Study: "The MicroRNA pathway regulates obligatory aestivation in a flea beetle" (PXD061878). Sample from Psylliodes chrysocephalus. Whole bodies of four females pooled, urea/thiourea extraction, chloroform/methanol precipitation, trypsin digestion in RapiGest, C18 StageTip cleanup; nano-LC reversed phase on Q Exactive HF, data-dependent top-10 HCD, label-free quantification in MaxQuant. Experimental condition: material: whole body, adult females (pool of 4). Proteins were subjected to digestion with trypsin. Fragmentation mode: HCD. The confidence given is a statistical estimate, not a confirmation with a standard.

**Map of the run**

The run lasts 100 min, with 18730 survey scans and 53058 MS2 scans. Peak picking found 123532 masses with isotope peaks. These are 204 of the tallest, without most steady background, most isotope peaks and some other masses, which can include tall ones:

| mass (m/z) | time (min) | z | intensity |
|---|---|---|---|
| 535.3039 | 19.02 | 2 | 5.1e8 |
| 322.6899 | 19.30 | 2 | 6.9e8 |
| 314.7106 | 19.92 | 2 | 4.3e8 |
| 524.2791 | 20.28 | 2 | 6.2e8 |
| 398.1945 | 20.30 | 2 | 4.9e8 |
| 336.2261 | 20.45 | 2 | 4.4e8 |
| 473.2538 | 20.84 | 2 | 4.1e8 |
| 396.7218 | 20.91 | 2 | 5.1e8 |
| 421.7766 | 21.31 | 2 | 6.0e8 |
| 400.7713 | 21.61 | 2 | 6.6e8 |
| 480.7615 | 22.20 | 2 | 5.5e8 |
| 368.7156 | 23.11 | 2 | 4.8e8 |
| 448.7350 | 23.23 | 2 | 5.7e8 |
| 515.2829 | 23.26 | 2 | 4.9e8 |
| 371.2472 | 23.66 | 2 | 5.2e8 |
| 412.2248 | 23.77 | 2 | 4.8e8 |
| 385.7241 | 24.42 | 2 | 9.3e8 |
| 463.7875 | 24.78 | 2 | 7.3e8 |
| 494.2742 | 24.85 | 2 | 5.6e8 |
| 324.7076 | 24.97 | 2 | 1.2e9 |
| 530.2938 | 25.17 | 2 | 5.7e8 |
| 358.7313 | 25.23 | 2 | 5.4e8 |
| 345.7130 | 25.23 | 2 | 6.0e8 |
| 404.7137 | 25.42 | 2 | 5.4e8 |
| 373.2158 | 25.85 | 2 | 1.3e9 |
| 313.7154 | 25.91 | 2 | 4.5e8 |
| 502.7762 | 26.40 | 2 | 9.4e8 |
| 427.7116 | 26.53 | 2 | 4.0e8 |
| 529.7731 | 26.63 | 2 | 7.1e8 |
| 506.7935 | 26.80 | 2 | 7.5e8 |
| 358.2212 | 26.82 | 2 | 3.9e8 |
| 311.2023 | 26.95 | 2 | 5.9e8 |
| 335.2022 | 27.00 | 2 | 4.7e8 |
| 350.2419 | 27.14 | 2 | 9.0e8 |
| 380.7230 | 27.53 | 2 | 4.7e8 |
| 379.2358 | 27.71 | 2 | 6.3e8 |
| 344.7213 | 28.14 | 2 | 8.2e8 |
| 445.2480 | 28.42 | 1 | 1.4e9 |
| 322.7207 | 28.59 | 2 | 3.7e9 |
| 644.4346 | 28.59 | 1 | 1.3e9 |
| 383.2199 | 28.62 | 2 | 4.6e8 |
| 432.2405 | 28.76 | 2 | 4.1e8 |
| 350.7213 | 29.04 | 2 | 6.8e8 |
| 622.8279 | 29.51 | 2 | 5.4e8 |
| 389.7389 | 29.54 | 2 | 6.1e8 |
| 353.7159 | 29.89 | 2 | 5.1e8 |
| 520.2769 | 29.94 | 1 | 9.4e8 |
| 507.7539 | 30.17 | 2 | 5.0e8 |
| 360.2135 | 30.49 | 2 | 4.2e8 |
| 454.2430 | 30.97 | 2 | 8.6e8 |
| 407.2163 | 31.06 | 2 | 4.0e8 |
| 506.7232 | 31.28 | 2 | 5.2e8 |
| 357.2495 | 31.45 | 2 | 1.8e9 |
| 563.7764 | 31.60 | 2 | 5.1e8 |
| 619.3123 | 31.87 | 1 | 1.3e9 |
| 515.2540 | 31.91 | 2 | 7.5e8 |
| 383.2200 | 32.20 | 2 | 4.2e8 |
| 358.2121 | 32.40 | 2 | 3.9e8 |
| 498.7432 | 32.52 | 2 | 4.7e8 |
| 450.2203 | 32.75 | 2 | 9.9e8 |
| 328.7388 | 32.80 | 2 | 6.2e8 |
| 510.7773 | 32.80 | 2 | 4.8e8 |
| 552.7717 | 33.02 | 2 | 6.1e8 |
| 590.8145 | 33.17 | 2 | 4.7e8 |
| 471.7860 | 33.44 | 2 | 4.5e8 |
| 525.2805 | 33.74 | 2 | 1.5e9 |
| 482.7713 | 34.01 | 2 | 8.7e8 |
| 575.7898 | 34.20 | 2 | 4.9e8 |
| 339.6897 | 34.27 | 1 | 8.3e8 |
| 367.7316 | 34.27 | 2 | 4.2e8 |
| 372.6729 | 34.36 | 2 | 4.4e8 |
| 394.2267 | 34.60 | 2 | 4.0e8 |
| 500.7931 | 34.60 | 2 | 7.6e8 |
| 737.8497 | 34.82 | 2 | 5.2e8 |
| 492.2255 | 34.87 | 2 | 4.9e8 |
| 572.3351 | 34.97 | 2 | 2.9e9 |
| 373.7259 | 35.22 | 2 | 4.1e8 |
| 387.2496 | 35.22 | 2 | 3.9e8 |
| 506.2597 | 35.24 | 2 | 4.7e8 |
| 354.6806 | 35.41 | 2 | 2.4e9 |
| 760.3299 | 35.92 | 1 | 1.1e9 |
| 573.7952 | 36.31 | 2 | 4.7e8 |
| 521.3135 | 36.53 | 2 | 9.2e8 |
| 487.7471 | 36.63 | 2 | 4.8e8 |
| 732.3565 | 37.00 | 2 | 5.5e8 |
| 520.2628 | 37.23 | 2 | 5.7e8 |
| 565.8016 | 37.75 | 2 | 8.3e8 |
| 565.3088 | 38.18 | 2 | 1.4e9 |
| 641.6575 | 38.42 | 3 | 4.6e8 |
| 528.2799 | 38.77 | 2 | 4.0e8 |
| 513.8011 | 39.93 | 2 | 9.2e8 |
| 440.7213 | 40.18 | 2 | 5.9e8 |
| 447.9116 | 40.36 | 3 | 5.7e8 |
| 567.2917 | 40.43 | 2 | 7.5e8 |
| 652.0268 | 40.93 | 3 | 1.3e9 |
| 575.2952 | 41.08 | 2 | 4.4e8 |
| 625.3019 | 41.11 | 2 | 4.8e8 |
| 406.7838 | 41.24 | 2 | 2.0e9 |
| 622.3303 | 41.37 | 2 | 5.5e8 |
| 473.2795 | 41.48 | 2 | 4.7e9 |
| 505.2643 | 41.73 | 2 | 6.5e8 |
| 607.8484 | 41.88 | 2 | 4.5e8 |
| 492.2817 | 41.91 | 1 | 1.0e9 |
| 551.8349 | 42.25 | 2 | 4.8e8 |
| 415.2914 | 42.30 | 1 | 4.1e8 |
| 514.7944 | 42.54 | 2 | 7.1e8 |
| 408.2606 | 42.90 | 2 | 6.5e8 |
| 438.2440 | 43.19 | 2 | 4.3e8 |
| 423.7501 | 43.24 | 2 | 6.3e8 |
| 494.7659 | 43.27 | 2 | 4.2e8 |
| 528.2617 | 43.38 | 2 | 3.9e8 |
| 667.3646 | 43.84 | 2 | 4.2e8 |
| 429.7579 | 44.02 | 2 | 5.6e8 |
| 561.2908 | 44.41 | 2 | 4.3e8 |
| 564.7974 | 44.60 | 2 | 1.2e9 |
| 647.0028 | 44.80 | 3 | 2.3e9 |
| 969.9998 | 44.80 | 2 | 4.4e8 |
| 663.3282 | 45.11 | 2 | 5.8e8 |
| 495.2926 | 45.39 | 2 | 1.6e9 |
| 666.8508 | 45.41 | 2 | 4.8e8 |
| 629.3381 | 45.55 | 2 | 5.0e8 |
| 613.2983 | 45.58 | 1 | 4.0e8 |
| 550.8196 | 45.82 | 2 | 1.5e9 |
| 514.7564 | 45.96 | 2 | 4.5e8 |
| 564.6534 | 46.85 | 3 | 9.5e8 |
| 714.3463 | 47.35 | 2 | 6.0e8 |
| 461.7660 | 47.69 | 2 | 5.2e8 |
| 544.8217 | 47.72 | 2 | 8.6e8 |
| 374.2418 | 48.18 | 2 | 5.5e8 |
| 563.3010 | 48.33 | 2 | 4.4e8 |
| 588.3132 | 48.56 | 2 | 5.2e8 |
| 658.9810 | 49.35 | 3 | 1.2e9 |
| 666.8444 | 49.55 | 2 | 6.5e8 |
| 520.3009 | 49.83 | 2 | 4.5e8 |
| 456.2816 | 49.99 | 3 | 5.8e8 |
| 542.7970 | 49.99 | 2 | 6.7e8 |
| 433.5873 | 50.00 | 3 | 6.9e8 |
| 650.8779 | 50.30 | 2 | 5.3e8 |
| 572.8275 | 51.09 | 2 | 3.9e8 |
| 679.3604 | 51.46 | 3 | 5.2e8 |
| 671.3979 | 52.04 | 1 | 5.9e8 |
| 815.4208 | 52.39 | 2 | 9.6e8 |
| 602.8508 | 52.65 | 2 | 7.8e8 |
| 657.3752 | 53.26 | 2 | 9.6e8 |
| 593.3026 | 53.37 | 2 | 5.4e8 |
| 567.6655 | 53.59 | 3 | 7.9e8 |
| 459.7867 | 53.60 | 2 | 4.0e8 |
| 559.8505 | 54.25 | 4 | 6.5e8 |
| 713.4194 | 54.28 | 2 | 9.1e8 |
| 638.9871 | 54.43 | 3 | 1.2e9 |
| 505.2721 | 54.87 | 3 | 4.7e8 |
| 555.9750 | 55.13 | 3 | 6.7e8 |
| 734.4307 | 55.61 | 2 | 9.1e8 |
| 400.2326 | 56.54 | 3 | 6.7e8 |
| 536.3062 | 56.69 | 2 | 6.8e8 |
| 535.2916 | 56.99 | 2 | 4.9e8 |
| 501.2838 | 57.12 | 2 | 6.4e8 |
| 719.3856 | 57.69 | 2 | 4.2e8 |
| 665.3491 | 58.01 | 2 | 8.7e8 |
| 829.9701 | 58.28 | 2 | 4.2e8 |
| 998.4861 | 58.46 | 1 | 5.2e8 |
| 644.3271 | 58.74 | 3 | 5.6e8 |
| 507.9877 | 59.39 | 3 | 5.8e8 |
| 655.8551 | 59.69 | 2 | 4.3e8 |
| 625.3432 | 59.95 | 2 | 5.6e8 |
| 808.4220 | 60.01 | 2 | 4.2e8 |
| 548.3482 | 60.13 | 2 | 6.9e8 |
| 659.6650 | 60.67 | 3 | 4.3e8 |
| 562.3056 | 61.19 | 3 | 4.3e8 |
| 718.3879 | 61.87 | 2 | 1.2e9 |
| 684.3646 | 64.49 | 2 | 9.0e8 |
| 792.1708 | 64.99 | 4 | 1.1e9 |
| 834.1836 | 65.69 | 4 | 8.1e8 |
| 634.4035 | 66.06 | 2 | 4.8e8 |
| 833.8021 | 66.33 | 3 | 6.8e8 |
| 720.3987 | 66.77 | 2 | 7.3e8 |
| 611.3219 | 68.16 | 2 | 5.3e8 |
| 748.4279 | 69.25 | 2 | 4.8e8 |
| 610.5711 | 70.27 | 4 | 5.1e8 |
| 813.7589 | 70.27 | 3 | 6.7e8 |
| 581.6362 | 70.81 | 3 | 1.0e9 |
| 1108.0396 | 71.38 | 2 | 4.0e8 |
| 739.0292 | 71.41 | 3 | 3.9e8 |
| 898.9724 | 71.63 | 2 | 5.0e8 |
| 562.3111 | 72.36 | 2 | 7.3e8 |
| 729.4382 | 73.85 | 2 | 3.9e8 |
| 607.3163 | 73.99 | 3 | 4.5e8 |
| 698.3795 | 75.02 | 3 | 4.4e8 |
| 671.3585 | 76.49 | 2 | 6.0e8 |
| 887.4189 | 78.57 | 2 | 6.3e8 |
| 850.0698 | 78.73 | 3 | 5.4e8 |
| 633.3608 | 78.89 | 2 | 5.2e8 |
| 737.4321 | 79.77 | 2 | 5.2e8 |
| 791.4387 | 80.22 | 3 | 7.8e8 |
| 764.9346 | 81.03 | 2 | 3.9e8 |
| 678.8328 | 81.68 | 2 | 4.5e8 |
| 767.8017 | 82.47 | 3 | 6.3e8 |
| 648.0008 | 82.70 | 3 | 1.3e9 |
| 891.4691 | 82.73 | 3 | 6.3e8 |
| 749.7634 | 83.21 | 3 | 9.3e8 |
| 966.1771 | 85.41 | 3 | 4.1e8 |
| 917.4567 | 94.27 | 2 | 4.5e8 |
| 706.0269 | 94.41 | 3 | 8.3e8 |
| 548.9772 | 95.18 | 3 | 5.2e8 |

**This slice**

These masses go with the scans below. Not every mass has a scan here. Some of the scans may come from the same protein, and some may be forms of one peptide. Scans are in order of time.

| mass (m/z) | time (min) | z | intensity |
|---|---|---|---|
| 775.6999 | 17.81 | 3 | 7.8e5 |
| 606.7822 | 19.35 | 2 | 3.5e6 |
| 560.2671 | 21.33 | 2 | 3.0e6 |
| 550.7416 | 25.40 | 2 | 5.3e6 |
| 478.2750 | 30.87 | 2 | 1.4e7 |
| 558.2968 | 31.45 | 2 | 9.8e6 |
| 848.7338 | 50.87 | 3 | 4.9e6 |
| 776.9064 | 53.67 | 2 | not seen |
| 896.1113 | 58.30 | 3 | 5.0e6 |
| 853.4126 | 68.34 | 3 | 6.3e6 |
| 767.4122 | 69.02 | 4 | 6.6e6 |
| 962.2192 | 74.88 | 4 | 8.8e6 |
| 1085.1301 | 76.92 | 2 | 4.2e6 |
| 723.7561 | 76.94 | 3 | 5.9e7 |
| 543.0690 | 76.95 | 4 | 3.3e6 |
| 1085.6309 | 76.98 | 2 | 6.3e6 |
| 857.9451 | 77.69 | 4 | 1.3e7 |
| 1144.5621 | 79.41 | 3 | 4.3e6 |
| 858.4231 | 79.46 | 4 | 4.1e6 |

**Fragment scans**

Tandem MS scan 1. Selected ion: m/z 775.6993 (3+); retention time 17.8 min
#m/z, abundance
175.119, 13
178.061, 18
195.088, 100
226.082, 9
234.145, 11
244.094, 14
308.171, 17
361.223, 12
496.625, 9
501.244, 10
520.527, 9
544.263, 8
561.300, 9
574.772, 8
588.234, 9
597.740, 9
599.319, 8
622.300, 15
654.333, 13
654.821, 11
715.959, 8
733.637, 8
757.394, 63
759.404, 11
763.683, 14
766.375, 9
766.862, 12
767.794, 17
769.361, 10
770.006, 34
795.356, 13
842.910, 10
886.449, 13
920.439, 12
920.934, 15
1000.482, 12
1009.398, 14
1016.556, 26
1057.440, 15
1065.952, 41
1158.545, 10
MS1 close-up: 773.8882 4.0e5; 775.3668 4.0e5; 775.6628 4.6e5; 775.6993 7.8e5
What each peak is: y1 (175.12) | y3 (361.22) | y5 (599.32) | y7 (757.39) | y8 (886.45) | y9 (1000.48) | y10 2+ (544.26) | y11 (1158.55) | y15 2+ (766.86) | y16 2+ (795.36) | y18 2+ (920.44) | b2 (244.09) | b5 (622.30) | y17-H2O 2+ (842.91) | b2-H2O (226.08) | b11-H2O 2+ (574.77) | precursor-H2O 3+ (769.36) | internal HLG (308.17) | y18 2+ isotope (920.93)
Ranking:
1) ENLQHLGGTSEASNEGTTHSVR selected as M+1 (99%)
From: Fimbrin (PSYICH_LOCUS4204, A0A9P0CKT6)

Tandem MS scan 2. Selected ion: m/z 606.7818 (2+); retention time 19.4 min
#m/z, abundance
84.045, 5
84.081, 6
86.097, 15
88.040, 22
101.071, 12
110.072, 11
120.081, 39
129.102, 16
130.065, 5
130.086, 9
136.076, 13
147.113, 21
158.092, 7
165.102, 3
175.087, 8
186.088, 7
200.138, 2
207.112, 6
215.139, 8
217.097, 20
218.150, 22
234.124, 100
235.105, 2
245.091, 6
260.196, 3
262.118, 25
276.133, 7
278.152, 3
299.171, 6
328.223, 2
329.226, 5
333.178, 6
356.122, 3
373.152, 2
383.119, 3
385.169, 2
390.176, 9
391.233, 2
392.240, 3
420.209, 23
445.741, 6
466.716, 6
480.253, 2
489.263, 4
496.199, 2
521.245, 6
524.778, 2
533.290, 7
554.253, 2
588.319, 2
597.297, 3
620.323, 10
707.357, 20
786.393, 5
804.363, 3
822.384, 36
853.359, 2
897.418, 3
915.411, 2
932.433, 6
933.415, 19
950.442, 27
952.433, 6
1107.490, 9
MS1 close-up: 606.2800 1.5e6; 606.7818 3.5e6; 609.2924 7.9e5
What each peak is: y1 (147.11) | y2 (218.15) | y3 (333.18) | y4 (420.21) | y5 (533.29) | y6 (620.32) | y7 (707.36) | y8 (822.38) | y9 (950.44) | b2 (262.12) | b3 (390.18) | y1-H2O (129.10) | y1-NH3 (130.09) | y2-H2O (200.14) | y9-H2O (932.43) | y9-NH3 (933.42) | y9-H2O 2+ (466.72) | b2-NH3 (245.09) | b3-NH3 (373.15) | a2 (234.12) | internal FQ (276.13) | imm(Q-NH3) (84.05) | imm(K-NH3) (84.08) | imm(L/I) (86.10) | imm(D) (88.04) | imm(Q) (101.07) | imm(F) (120.08)
Ranking:
1) NFQDSSISDAK selected as M+1 (99%)
From: Fimbrin (PSYICH_LOCUS4204, A0A9P0CKT6)

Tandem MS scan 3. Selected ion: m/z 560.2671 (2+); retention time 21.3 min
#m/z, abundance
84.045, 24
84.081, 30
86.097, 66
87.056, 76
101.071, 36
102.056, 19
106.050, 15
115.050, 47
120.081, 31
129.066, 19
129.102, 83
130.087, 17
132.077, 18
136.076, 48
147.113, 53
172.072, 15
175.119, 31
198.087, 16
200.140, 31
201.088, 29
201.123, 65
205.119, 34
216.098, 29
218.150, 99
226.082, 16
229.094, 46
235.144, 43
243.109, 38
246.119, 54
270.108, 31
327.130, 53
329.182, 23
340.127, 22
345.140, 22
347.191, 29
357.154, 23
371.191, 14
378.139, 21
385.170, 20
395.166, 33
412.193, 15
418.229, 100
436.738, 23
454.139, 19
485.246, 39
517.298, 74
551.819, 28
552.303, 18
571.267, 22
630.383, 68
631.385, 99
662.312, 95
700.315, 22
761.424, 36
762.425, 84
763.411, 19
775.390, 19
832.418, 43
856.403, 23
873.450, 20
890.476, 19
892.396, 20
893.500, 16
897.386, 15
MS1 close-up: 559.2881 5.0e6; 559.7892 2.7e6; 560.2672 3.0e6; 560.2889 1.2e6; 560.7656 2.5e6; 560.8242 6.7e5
What each peak is: y1 (175.12) | y5 (662.31) | y6 (775.39) | y7 (832.42) | b2 (201.09) | b4 (345.14) | b3-H2O (270.11) | b4-H2O (327.13) | imm(E-H2O) (84.05) | imm(L/I) (86.10) | imm(Q) (101.07) | imm(E) (102.06)
Ranking:
1) [Acetyl]-ASSGITQEER (99%)
From: Fimbrin (PSYICH_LOCUS4204, A0A9P0CKT6)

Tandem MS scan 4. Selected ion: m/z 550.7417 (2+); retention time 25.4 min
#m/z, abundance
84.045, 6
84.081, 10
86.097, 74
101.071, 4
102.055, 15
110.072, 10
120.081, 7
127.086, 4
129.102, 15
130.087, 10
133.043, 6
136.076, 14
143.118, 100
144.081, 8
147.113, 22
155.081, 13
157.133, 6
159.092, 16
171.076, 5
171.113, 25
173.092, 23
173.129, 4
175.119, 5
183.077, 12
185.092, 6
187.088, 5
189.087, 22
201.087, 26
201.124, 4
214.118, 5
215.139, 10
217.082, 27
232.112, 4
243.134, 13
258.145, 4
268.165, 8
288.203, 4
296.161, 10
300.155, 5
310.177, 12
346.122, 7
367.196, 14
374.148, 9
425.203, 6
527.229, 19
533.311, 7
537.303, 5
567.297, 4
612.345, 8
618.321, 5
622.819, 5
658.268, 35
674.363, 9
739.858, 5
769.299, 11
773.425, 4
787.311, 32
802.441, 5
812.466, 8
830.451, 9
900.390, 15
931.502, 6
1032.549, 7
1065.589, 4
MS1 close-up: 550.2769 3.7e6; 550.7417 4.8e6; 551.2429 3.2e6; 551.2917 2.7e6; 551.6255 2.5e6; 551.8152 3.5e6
What each peak is: y1 (147.11) | y2 (310.18) | y3 (367.20) | y4 (527.23) | y5 (658.27) | y6 (787.31) | y7 (900.39) | b2 (201.09) | y1-H2O (129.10) | y1-NH3 (130.09) | y6-H2O (769.30) | b2-H2O (183.08) | b3-H2O (296.16) | b4-H2O (425.20) | a1 (102.06) | a2 (173.09) | internal LE-CO (215.14) | internal LE (243.13) | imm(E-H2O) (84.05) | imm(K-NH3) (84.08) | imm(L/I) (86.10) | imm(C(cam)) (133.04) | imm(Y) (136.08)
Ranking:
1) EALEMC[Carbamidomethyl]GYK (99%)
From: Fimbrin (PSYICH_LOCUS4204, A0A9P0CKT6)

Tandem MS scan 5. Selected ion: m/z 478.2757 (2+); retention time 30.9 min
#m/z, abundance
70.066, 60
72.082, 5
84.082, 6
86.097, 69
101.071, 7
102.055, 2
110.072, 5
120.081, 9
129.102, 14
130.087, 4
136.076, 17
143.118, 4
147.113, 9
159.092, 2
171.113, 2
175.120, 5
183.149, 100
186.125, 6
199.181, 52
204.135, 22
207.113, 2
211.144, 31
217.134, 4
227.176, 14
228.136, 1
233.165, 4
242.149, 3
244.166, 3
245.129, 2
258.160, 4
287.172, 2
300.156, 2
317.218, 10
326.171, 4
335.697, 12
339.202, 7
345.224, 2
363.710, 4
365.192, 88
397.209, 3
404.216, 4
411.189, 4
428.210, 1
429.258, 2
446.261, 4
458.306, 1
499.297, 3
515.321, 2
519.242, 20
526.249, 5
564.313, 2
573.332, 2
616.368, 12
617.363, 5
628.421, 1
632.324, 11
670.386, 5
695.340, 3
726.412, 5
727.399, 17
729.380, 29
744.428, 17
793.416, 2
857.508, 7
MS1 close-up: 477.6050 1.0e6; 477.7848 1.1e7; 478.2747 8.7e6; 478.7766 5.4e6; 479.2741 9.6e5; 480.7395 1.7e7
What each peak is: y1 (147.11) | y2 (204.14) | y4 (404.22) | y5 (519.24) | y6 (632.32) | y7 (729.38) | y7 2+ (365.19) | b2 (227.18) | y1-H2O (129.10) | y1-NH3 (130.09) | y2-H2O (186.13) | a2 (199.18) | internal LP-CO (183.15) | internal LP (211.14) | internal IDA (300.16) | internal PID (326.17) | internal PIDA (397.21) | internal PIDAE (526.25) | imm(P) (70.07) | imm(K-NH3) (84.08) | imm(L/I) (86.10) | imm(E) (102.06)
Ranking:
1) LLPIDAEGK (95%)
From: Fimbrin (PSYICH_LOCUS4204, A0A9P0CKT6)

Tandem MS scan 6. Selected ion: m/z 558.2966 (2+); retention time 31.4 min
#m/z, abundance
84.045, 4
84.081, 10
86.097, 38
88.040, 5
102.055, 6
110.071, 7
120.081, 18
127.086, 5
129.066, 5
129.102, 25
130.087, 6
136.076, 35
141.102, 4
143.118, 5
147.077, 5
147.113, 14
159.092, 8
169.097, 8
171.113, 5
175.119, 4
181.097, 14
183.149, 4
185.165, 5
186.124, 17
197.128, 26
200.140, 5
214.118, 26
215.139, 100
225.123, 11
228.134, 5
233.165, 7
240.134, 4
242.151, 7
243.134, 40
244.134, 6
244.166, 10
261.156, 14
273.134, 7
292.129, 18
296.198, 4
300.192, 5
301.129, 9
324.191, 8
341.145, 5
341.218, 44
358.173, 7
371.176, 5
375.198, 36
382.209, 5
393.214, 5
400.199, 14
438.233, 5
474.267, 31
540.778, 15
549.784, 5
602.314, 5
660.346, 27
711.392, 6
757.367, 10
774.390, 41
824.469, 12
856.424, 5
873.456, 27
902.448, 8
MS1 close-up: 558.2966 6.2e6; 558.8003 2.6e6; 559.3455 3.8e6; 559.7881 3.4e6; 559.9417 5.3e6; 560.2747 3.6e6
What each peak is: y1 (147.11) | y2 (261.16) | y3 (375.20) | y4 (474.27) | y5 (660.35) | y6 (774.39) | y7 (873.46) | b2 (243.13) | y1-H2O (129.10) | y1-NH3 (130.09) | y3-NH3 (358.17) | y6-NH3 (757.37) | y7-NH3 (856.42) | b2-H2O (225.12) | b3-H2O (324.19) | b4-H2O (438.23) | a1 (102.06) | a2 (215.14) | precursor-NH3 2+ (549.78) | internal VN-CO (186.12) | internal VN (214.12) | internal NW-CO (273.13) | internal NW (301.13) | internal VNW (400.20) | imm(E-H2O) (84.05) | imm(K-NH3) (84.08) | imm(L/I) (86.10) | imm(W) (159.09)
Ranking:
1) EIVNWVNNK (99%)
From: Fimbrin (PSYICH_LOCUS4204, A0A9P0CKT6)

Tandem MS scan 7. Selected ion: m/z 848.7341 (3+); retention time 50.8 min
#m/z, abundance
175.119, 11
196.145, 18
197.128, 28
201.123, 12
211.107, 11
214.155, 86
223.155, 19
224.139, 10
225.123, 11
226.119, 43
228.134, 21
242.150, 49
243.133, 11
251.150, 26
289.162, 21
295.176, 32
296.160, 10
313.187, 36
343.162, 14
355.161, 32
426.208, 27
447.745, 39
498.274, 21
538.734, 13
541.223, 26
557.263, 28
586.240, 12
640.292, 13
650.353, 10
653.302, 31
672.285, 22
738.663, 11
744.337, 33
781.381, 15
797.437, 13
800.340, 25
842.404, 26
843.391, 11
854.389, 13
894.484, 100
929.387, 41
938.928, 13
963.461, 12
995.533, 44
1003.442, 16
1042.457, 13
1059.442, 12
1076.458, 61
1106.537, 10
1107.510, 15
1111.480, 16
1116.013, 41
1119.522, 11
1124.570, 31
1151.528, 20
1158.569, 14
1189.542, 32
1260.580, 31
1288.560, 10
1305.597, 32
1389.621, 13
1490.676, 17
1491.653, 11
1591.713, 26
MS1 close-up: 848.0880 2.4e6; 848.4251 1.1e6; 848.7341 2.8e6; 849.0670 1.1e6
What each peak is: y1 (175.12) | y2 (289.16) | y4 (557.26) | y5 (672.29) | y6 (800.34) | y7 (929.39) | y8 (1076.46) | y8 2+ (538.73) | y9 (1189.54) | y10 (1260.58) | y11 (1389.62) | y12 (1490.68) | y13 (1591.71) | y16 2+ (938.93) | y17 2+ (1003.44) | y19 2+ (1116.01) | y19 3+ (744.34) | y20 2+ (1151.53) | b2 (242.15) | b3 (313.19) | y8-NH3 (1059.44) | b2-H2O (224.14) | b2-NH3 (225.12) | b3-H2O (295.18) | b3-NH3 (296.16) | a2 (214.16) | precursor-H2O 3+ (842.40) | internal VT (201.12) | internal PQ (226.12) | internal PQE (355.16) | internal PQEAD (541.22) | internal PQEADV (640.29)
Ranking:
1) QIAPQEADVTTEALFEQDMHNR selected as M+1 (99%)
From: Fimbrin (PSYICH_LOCUS4204, A0A9P0CKT6)

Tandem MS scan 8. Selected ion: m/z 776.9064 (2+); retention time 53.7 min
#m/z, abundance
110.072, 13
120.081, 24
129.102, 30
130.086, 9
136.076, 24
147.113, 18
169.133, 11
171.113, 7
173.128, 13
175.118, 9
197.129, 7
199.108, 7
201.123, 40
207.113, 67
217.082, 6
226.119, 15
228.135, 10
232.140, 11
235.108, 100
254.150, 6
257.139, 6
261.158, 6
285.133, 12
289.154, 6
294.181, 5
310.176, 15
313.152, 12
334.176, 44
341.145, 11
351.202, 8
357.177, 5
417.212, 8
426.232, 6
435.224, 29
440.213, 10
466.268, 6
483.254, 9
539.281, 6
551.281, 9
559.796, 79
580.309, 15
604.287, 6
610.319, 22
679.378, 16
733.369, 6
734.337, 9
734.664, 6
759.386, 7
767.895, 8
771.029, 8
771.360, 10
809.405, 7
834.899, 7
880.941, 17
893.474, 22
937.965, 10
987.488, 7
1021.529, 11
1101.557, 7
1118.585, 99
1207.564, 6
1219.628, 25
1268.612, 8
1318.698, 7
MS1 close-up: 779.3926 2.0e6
What each peak is: y1 (147.11) | y2 (310.18) | y4 (466.27) | y5 (580.31) | y6 (679.38) | y8 (893.47) | y9 (1021.53) | y10 (1118.59) | y10 2+ (559.80) | y11 (1219.63) | y11 2+ (610.32) | y12 (1318.70) | b2 (235.11) | b3 (334.18) | b4 (435.22) | y1-H2O (129.10) | y1-NH3 (130.09) | y10-NH3 (1101.56) | y10-NH3 2+ (551.28) | b4-H2O (417.21) | a2 (207.11) | precursor-H2O 2+ (767.90) | internal TP-CO (171.11) | internal VT-CO (173.13) | internal TP (199.11) | internal VT (201.12) | internal PQ (226.12) | internal PQD (341.15) | internal VTPQ (426.23) | internal PQDV (440.21) | internal PQDVV (539.28) | imm(F) (120.08) | imm(Y) (136.08)
Ranking:
1) SFVTPQDVVNGVYK (99%)
From: Fimbrin (PSYICH_LOCUS4204, A0A9P0CKT6)

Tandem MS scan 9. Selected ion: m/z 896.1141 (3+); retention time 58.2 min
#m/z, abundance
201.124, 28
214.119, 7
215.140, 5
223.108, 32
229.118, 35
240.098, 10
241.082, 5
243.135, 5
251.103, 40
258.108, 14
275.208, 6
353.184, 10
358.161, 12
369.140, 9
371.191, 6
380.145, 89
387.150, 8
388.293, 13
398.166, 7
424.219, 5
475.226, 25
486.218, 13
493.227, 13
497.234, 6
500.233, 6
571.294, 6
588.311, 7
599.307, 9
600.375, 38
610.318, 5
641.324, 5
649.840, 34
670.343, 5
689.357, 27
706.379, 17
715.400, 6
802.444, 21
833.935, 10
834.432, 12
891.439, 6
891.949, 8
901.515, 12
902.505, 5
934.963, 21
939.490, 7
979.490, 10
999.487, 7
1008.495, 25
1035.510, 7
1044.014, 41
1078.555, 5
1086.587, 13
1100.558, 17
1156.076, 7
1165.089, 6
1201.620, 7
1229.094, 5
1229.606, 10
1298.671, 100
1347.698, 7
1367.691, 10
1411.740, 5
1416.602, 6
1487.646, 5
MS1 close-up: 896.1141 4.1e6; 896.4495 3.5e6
What each peak is: y2 (275.21) | y3 (388.29) | y5 (600.38) | y6 (715.40) | y8 (939.49) | y12 (1367.69) | y14 2+ (833.94) | y15 2+ (891.44) | y16 2+ (934.96) | y17 2+ (1008.50) | y18 2+ (1044.01) | y19 2+ (1100.56) | y21 2+ (1229.09) | b2 (229.12) | b3 (358.16) | b4 (486.22) | b5 (599.31) | b6 (670.34) | y17-H2O 2+ (999.49) | y18-NH3 2+ (1035.51) | y20-NH3 2+ (1156.08) | a2 (201.12) | internal EQL-H2O (353.18) | internal EEQ-H2O (369.14) | internal EQL (371.19) | internal EEQ (387.15) | internal EEQL (500.23) | y14 2+ isotope (834.43) | y21 2+ isotope (1229.61)
Ranking:
1) VEEQLAFSDWINSNLSHDPDLKK selected as M+1 (99%)
From: Fimbrin (PSYICH_LOCUS4204, A0A9P0CKT6)

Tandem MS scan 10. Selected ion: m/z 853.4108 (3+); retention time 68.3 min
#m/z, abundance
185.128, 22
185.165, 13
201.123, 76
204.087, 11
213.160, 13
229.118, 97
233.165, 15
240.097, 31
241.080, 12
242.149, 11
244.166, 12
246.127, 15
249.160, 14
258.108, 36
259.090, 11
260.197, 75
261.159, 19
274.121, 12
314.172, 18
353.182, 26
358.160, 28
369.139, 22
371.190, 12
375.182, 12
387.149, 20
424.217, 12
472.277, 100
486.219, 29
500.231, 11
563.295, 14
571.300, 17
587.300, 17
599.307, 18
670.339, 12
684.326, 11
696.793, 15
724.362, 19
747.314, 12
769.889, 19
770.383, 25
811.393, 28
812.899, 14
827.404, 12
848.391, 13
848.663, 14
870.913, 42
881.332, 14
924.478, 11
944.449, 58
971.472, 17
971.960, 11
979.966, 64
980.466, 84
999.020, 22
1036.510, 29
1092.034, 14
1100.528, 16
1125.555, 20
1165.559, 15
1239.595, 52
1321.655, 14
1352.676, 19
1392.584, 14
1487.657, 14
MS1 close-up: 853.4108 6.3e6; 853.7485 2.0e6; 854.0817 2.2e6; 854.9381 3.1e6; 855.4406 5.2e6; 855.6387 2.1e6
What each peak is: y2 (260.20) | y4 (472.28) | y5 (587.30) | y6 (724.36) | y7 (811.39) | y8 (924.48) | y10 (1125.56) | y11 (1239.60) | y12 (1352.68) | y13 2+ (769.89) | y14 2+ (827.40) | y15 2+ (870.91) | y16 2+ (944.45) | y17 2+ (979.97) | y18 2+ (1036.51) | y19 2+ (1100.53) | b2 (229.12) | b3 (358.16) | b4 (486.22) | b5 (599.31) | b6 (670.34) | y19-NH3 2+ (1092.03) | a2 (201.12) | internal LA (185.13) | internal EQ-H2O (240.10) | internal EE-H2O (241.08) | internal QL (242.15) | internal EQ (258.11) | internal EE (259.09) | internal EQL-H2O (353.18) | internal EEQ-H2O (369.14) | internal EQL (371.19) | internal EEQ (387.15) | y17 2+ isotope (980.47)
Ranking:
1) VEEQLAFSDWINSNLSHDPDLK selected as M+1 (99%)
From: Fimbrin (PSYICH_LOCUS4204, A0A9P0CKT6)

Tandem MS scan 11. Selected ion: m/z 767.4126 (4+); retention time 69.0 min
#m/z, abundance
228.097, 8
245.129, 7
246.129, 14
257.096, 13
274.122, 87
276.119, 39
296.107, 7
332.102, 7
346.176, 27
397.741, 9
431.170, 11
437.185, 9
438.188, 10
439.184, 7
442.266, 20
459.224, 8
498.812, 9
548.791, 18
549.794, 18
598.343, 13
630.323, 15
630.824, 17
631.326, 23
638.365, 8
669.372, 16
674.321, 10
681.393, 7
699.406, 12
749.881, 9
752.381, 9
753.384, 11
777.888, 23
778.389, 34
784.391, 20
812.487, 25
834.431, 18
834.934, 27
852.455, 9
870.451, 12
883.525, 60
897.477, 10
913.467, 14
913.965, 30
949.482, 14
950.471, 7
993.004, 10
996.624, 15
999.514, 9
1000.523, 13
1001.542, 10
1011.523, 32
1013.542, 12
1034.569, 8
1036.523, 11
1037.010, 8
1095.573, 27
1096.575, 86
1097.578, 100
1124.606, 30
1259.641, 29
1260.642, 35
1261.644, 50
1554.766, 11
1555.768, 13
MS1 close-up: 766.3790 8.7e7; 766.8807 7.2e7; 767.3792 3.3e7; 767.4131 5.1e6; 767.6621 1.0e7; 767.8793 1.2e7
What each peak is: y6 (669.37) | y7 (784.39) | y8 (897.48) | y9 (1011.52) | y10 (1124.61) | y14 (1554.77) | y14 2+ (777.89) | y15 2+ (834.43) | y17 2+ (913.47) | y22 3+ (752.38) | b6 (699.41) | b7 (812.49) | b8 (883.53) | b8 2+ (442.27) | b9 2+ (498.81) | b6-H2O (681.39) | b7-H2O 2+ (397.74) | b18-NH3 2+ (913.97) | internal GC[Carbamidomethyl]N (332.10) | internal GC[Carbamidomethyl]NV (431.17) | y14 2+ isotope (778.39) | y15 2+ isotope (834.93) | y14 isotope (1555.77)
Ranking:
1) KLENLTLALSSASAIGC[Carbamidomethyl]NVINIDAHNLSK (90%)
From: Fimbrin (PSYICH_LOCUS4204, A0A9P0CKT6)

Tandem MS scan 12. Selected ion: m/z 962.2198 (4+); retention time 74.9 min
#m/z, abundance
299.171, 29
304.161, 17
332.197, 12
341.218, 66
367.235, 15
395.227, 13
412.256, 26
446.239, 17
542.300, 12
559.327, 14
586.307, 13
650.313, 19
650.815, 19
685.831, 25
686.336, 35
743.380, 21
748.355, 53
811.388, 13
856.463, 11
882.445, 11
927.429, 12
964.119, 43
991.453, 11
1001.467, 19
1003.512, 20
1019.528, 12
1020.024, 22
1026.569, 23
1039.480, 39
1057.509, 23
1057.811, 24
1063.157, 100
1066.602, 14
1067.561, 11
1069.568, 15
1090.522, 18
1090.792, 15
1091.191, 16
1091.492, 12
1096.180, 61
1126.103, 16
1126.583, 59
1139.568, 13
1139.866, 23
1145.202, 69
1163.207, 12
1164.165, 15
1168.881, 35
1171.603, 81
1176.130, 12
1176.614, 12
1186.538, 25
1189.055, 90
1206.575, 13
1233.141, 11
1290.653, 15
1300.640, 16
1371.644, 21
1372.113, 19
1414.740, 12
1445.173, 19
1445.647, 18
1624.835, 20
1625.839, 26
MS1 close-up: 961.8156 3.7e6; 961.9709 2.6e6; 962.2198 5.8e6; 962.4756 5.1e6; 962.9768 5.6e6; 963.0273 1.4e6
What each peak is: y2 (304.16) | y12 2+ (748.36) | y21 2+ (1189.06) | y24 2+ (1371.64) | y25 2+ (1445.17) | y26 3+ (1001.47) | y27 3+ (1039.48) | y28 3+ (1063.16) | y29 3+ (1096.18) | y30 3+ (1145.20) | y31 3+ (1168.88) | y32 3+ (1206.58) | b3 (341.22) | b4 (412.26) | b5 (559.33) | b4-NH3 (395.23) | b5-NH3 (542.30) | internal NLA (299.17) | internal LAF (332.20) | internal NLAF (446.24)
Ranking:
1) LNLAFVANLFNNHPGLEQNGADGFETIEETREER selected as M+1 (30%)
2) LNLAFVANLFN[Deamidated]NHPGLEQNGADGFETIEETREER (20%)
3) LNLAFVANLFNN[Deamidated]HPGLEQNGADGFETIEETREER (20%)
4) LNLAFVANLFNNHPGLEQN[Deamidated]GADGFETIEETREER (15%)
A deamidated peptide is hard to tell from a heavier isotope of the unmodified one.
From: Fimbrin (PSYICH_LOCUS4204, A0A9P0CKT6)

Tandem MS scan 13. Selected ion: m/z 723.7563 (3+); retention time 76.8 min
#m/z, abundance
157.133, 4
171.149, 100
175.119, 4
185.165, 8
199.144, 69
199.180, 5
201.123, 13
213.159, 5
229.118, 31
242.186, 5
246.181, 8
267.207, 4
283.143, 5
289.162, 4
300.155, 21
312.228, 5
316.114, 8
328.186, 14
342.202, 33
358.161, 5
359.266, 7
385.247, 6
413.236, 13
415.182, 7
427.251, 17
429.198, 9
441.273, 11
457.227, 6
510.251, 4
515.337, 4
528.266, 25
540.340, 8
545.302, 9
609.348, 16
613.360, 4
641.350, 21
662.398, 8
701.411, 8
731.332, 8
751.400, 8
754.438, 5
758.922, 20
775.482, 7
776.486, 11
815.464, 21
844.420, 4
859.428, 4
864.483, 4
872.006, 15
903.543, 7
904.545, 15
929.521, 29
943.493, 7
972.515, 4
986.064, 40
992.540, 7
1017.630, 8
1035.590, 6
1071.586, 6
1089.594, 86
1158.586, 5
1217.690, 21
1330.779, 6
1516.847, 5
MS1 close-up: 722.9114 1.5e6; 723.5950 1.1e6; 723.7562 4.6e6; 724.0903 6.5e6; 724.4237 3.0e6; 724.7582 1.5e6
What each peak is: y2 (246.18) | y3 (359.27) | y6 (751.40) | y7 (864.48) | y9 (992.54) | y10 (1089.59) | y10 2+ (545.30) | y11 (1217.69) | y11 2+ (609.35) | y12 (1330.78) | y13 2+ (701.41) | y14 (1516.85) | y14 2+ (758.92) | y15 2+ (815.46) | y16 2+ (872.01) | y17 2+ (929.52) | y18 2+ (986.06) | y19 2+ (1035.59) | b2 (199.14) | b3 (312.23) | b4 (427.25) | b5 (540.34) | y10-H2O (1071.59) | a2 (171.15) | internal VI-CO (185.17) | internal VI (213.16) | internal IK (242.19) | internal IDA (300.16) | internal VID (328.19) | internal IDL (342.20) | internal VIDL (441.27) | internal DLID (457.23)
Ranking:
1) VVIDLIDAIKPGAINYDLVK (99%)
From: Fimbrin (PSYICH_LOCUS4204, A0A9P0CKT6)
Probable second peptide in the scan: LDEALQLFLLNR (2+), giving y1 (175.12) | b2 (229.12) | y2 (289.16) | b3 (358.16) | b4 (429.20) | y5 (662.40) | y6 (775.48) | y7 (903.54)

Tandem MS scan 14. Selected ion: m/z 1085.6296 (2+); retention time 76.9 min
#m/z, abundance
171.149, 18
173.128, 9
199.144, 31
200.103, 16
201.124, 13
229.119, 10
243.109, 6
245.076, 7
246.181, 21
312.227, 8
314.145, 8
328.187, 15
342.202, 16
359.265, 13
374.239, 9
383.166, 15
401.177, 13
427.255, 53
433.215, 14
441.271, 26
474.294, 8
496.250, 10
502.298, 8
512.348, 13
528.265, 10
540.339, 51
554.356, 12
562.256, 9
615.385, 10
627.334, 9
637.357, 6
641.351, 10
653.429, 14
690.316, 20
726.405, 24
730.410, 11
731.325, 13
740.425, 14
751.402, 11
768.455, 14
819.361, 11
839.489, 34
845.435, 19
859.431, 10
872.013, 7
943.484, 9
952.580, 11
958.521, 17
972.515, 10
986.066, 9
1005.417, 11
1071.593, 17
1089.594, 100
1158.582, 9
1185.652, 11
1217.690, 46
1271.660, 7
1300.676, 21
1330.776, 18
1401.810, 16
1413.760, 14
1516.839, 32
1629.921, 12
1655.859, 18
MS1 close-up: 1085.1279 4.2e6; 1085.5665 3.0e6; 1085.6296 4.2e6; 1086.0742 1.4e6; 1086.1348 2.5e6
What each peak is: y2 (246.18) | y3 (359.27) | y4 (474.29) | y5 (637.36) | y6 (751.40) | y10 (1089.59) | y11 (1217.69) | y12 (1330.78) | y13 (1401.81) | y14 (1516.84) | y15 (1629.92) | y16 2+ (872.01) | y18 2+ (986.07) | b2 (199.14) | b3 (312.23) | b4 (427.26) | b5 (540.34) | b6 (653.43) | b7 (768.46) | b8 (839.49) | b9 (952.58) | y10-H2O (1071.59) | a2 (171.15) | a5 (512.35) | internal ID-CO (201.12) | internal ID (229.12) | internal VID (328.19) | internal IDL (342.20) | internal VIDL (441.27)
Ranking:
1) VVIDLIDAIKPGAINYDLVK selected as M+1 (99%)
From: Fimbrin (PSYICH_LOCUS4204, A0A9P0CKT6)

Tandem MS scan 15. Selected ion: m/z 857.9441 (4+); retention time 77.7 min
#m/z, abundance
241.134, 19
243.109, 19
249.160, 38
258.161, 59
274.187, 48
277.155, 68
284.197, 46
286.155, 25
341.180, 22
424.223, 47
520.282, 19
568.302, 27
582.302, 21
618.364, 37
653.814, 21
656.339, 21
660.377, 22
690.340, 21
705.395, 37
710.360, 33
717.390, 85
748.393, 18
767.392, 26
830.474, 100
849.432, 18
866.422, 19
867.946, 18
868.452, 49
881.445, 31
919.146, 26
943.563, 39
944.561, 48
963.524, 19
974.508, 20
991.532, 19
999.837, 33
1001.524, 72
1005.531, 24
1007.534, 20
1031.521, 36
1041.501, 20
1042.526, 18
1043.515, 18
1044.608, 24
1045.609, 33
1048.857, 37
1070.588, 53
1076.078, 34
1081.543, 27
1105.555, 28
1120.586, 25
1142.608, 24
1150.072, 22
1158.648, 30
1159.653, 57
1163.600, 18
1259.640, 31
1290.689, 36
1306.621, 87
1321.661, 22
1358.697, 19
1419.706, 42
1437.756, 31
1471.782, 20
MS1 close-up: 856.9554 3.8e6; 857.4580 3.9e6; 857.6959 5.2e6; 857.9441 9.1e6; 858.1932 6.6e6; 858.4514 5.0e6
What each peak is: y4 (520.28) | y6 (748.39) | y8 (1005.53) | y11 (1306.62) | y11 2+ (653.81) | y12 (1419.71) | y12 2+ (710.36) | y15 2+ (867.95) | y18 2+ (1001.52) | y19 2+ (1081.54) | y20 2+ (1150.07) | y23 2+ (1321.66) | y23 3+ (881.45) | y24 3+ (919.15) | y26 3+ (999.84) | y27 3+ (1048.86) | y29 3+ (1105.56) | b3 (284.20) | b6-NH3 (656.34) | y15 2+ isotope (868.45)
Ranking:
1) IGLFNQITLEHC[Carbamidomethyl]PGLTTLLGEDEKIDELMK selected as M+1 (85%)
2) another sequence or form (15%)
From: Fimbrin (PSYICH_LOCUS4204, A0A9P0CKT6)

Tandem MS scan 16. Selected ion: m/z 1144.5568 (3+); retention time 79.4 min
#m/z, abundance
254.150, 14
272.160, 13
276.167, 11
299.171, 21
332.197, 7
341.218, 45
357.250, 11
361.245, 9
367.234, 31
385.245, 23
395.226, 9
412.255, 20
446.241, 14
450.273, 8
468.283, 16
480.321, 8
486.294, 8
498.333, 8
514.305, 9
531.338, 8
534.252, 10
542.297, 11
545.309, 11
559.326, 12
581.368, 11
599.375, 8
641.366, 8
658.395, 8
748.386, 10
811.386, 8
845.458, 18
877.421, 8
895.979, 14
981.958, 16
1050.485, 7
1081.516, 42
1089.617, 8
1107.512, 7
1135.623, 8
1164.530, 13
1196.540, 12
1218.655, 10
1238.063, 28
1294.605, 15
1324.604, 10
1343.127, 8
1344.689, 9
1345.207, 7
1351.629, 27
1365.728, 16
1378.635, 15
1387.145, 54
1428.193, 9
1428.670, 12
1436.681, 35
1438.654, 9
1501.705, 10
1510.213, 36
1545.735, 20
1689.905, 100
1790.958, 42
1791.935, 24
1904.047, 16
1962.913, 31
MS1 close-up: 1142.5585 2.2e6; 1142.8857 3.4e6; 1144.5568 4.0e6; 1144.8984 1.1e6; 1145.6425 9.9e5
What each peak is: y2 (276.17) | y4 (534.25) | y6 (748.39) | y7 (877.42) | y9 (1081.52) | y10 (1196.54) | y12 (1324.60) | y13 (1438.65) | y18 (1962.91) | y18 2+ (981.96) | y19 2+ (1050.49) | y20 2+ (1107.51) | y21 2+ (1164.53) | y22 2+ (1238.06) | y23 2+ (1294.61) | y24 2+ (1351.63) | y25 2+ (1387.15) | y26 2+ (1436.68) | y27 2+ (1510.21) | y28 2+ (1545.74) | b3 (341.22) | b4 (412.26) | b5 (559.33) | b6 (658.40) | y25-NH3 2+ (1378.64) | y27-NH3 2+ (1501.71) | b4-NH3 (395.23) | b5-NH3 (542.30) | b6-NH3 (641.37) | internal NLA (299.17) | internal LAF (332.20) | internal NLAF (446.24)
Ranking:
1) LNLAFVANLFNNHPGLEQNGADGFETIEETR selected as M+1 (98%)
From: Fimbrin (PSYICH_LOCUS4204, A0A9P0CKT6)

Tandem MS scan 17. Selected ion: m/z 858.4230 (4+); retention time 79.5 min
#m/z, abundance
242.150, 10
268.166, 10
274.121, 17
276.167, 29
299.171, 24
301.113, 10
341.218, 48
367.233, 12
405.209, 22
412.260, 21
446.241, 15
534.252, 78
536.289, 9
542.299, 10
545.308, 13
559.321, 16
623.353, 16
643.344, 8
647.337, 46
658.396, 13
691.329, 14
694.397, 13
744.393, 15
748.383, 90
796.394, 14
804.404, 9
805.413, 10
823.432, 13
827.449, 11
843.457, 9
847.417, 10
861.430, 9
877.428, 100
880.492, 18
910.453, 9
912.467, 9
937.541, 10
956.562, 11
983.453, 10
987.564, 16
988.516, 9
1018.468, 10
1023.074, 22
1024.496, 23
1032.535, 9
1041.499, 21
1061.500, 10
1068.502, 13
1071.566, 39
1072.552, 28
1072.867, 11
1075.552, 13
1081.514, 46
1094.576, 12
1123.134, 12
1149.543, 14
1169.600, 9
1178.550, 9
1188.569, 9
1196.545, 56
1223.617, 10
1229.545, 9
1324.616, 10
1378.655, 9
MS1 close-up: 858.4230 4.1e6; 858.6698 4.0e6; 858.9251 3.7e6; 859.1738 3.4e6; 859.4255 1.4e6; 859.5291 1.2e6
What each peak is: y2 (276.17) | y3 (405.21) | y4 (534.25) | y5 (647.34) | y6 (748.38) | y7 (877.43) | y8 (1024.50) | y9 (1081.51) | y10 (1196.55) | y12 (1324.62) | b3 (341.22) | b4 (412.26) | b5 (559.32) | b6 (658.40) | b9 (956.56) | y22-NH3 2+ (1229.55) | b5-NH3 (542.30) | internal PGL (268.17) | internal NLA (299.17) | internal GADG (301.11) | internal NLAF (446.24)
Ranking:
1) LNLAFVANLFNNHPGLEQNGADGFETIEETR (99%)
From: Fimbrin (PSYICH_LOCUS4204, A0A9P0CKT6)

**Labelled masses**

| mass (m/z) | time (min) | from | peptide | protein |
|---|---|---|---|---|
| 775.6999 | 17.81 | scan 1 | ENLQHLGGTSEASNEGTTHSVR selected as M+1 | Fimbrin (A0A9P0CKT6) |
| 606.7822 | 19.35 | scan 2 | NFQDSSISDAK selected as M+1 | Fimbrin (A0A9P0CKT6) |
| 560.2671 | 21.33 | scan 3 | [Acetyl]-ASSGITQEER | Fimbrin (A0A9P0CKT6) |
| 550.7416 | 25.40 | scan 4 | EALEMC[Carbamidomethyl]GYK | Fimbrin (A0A9P0CKT6) |
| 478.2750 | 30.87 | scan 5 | LLPIDAEGK | Fimbrin (A0A9P0CKT6) |
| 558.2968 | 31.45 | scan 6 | EIVNWVNNK | Fimbrin (A0A9P0CKT6) |
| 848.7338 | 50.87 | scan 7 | QIAPQEADVTTEALFEQDMHNR selected as M+1 | Fimbrin (A0A9P0CKT6) |
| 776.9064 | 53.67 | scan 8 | SFVTPQDVVNGVYK | Fimbrin (A0A9P0CKT6) |
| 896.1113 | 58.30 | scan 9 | VEEQLAFSDWINSNLSHDPDLKK selected as M+1 | Fimbrin (A0A9P0CKT6) |
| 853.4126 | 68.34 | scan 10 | VEEQLAFSDWINSNLSHDPDLK selected as M+1 | Fimbrin (A0A9P0CKT6) |
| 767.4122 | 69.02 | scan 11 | KLENLTLALSSASAIGC[Carbamidomethyl]NVINIDAHNLSK | Fimbrin (A0A9P0CKT6) |
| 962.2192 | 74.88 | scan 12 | LNLAFVANLFNNHPGLEQNGADGFETIEETREER selected as M+1 (uncertain) | Fimbrin (A0A9P0CKT6) |
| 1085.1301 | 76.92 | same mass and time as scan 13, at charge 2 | VVIDLIDAIKPGAINYDLVK | Fimbrin (A0A9P0CKT6) |
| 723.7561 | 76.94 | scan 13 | VVIDLIDAIKPGAINYDLVK | Fimbrin (A0A9P0CKT6) |
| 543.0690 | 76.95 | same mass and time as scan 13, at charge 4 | VVIDLIDAIKPGAINYDLVK | Fimbrin (A0A9P0CKT6) |
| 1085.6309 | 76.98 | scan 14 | VVIDLIDAIKPGAINYDLVK selected as M+1 | Fimbrin (A0A9P0CKT6) |
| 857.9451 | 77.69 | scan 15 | IGLFNQITLEHC[Carbamidomethyl]PGLTTLLGEDEKIDELMK selected as M+1 | Fimbrin (A0A9P0CKT6) |
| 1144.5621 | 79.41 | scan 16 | LNLAFVANLFNNHPGLEQNGADGFETIEETR selected as M+1 | Fimbrin (A0A9P0CKT6) |
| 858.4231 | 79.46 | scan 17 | LNLAFVANLFNNHPGLEQNGADGFETIEETR | Fimbrin (A0A9P0CKT6) |

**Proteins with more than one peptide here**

- Scans 1, 2, 3, 4, 5, 6, 7, 8, 9, 10, 11, 12, 13, 14, 15, 16 and 17: 15 peptides of Fimbrin (PSYICH_LOCUS4204, A0A9P0CKT6). These scans cover residues 2-11, 36-44, 98-151, 190-218, 234-263, 306-327, 342-389, 512-520 and 532-562 of its 630 residues.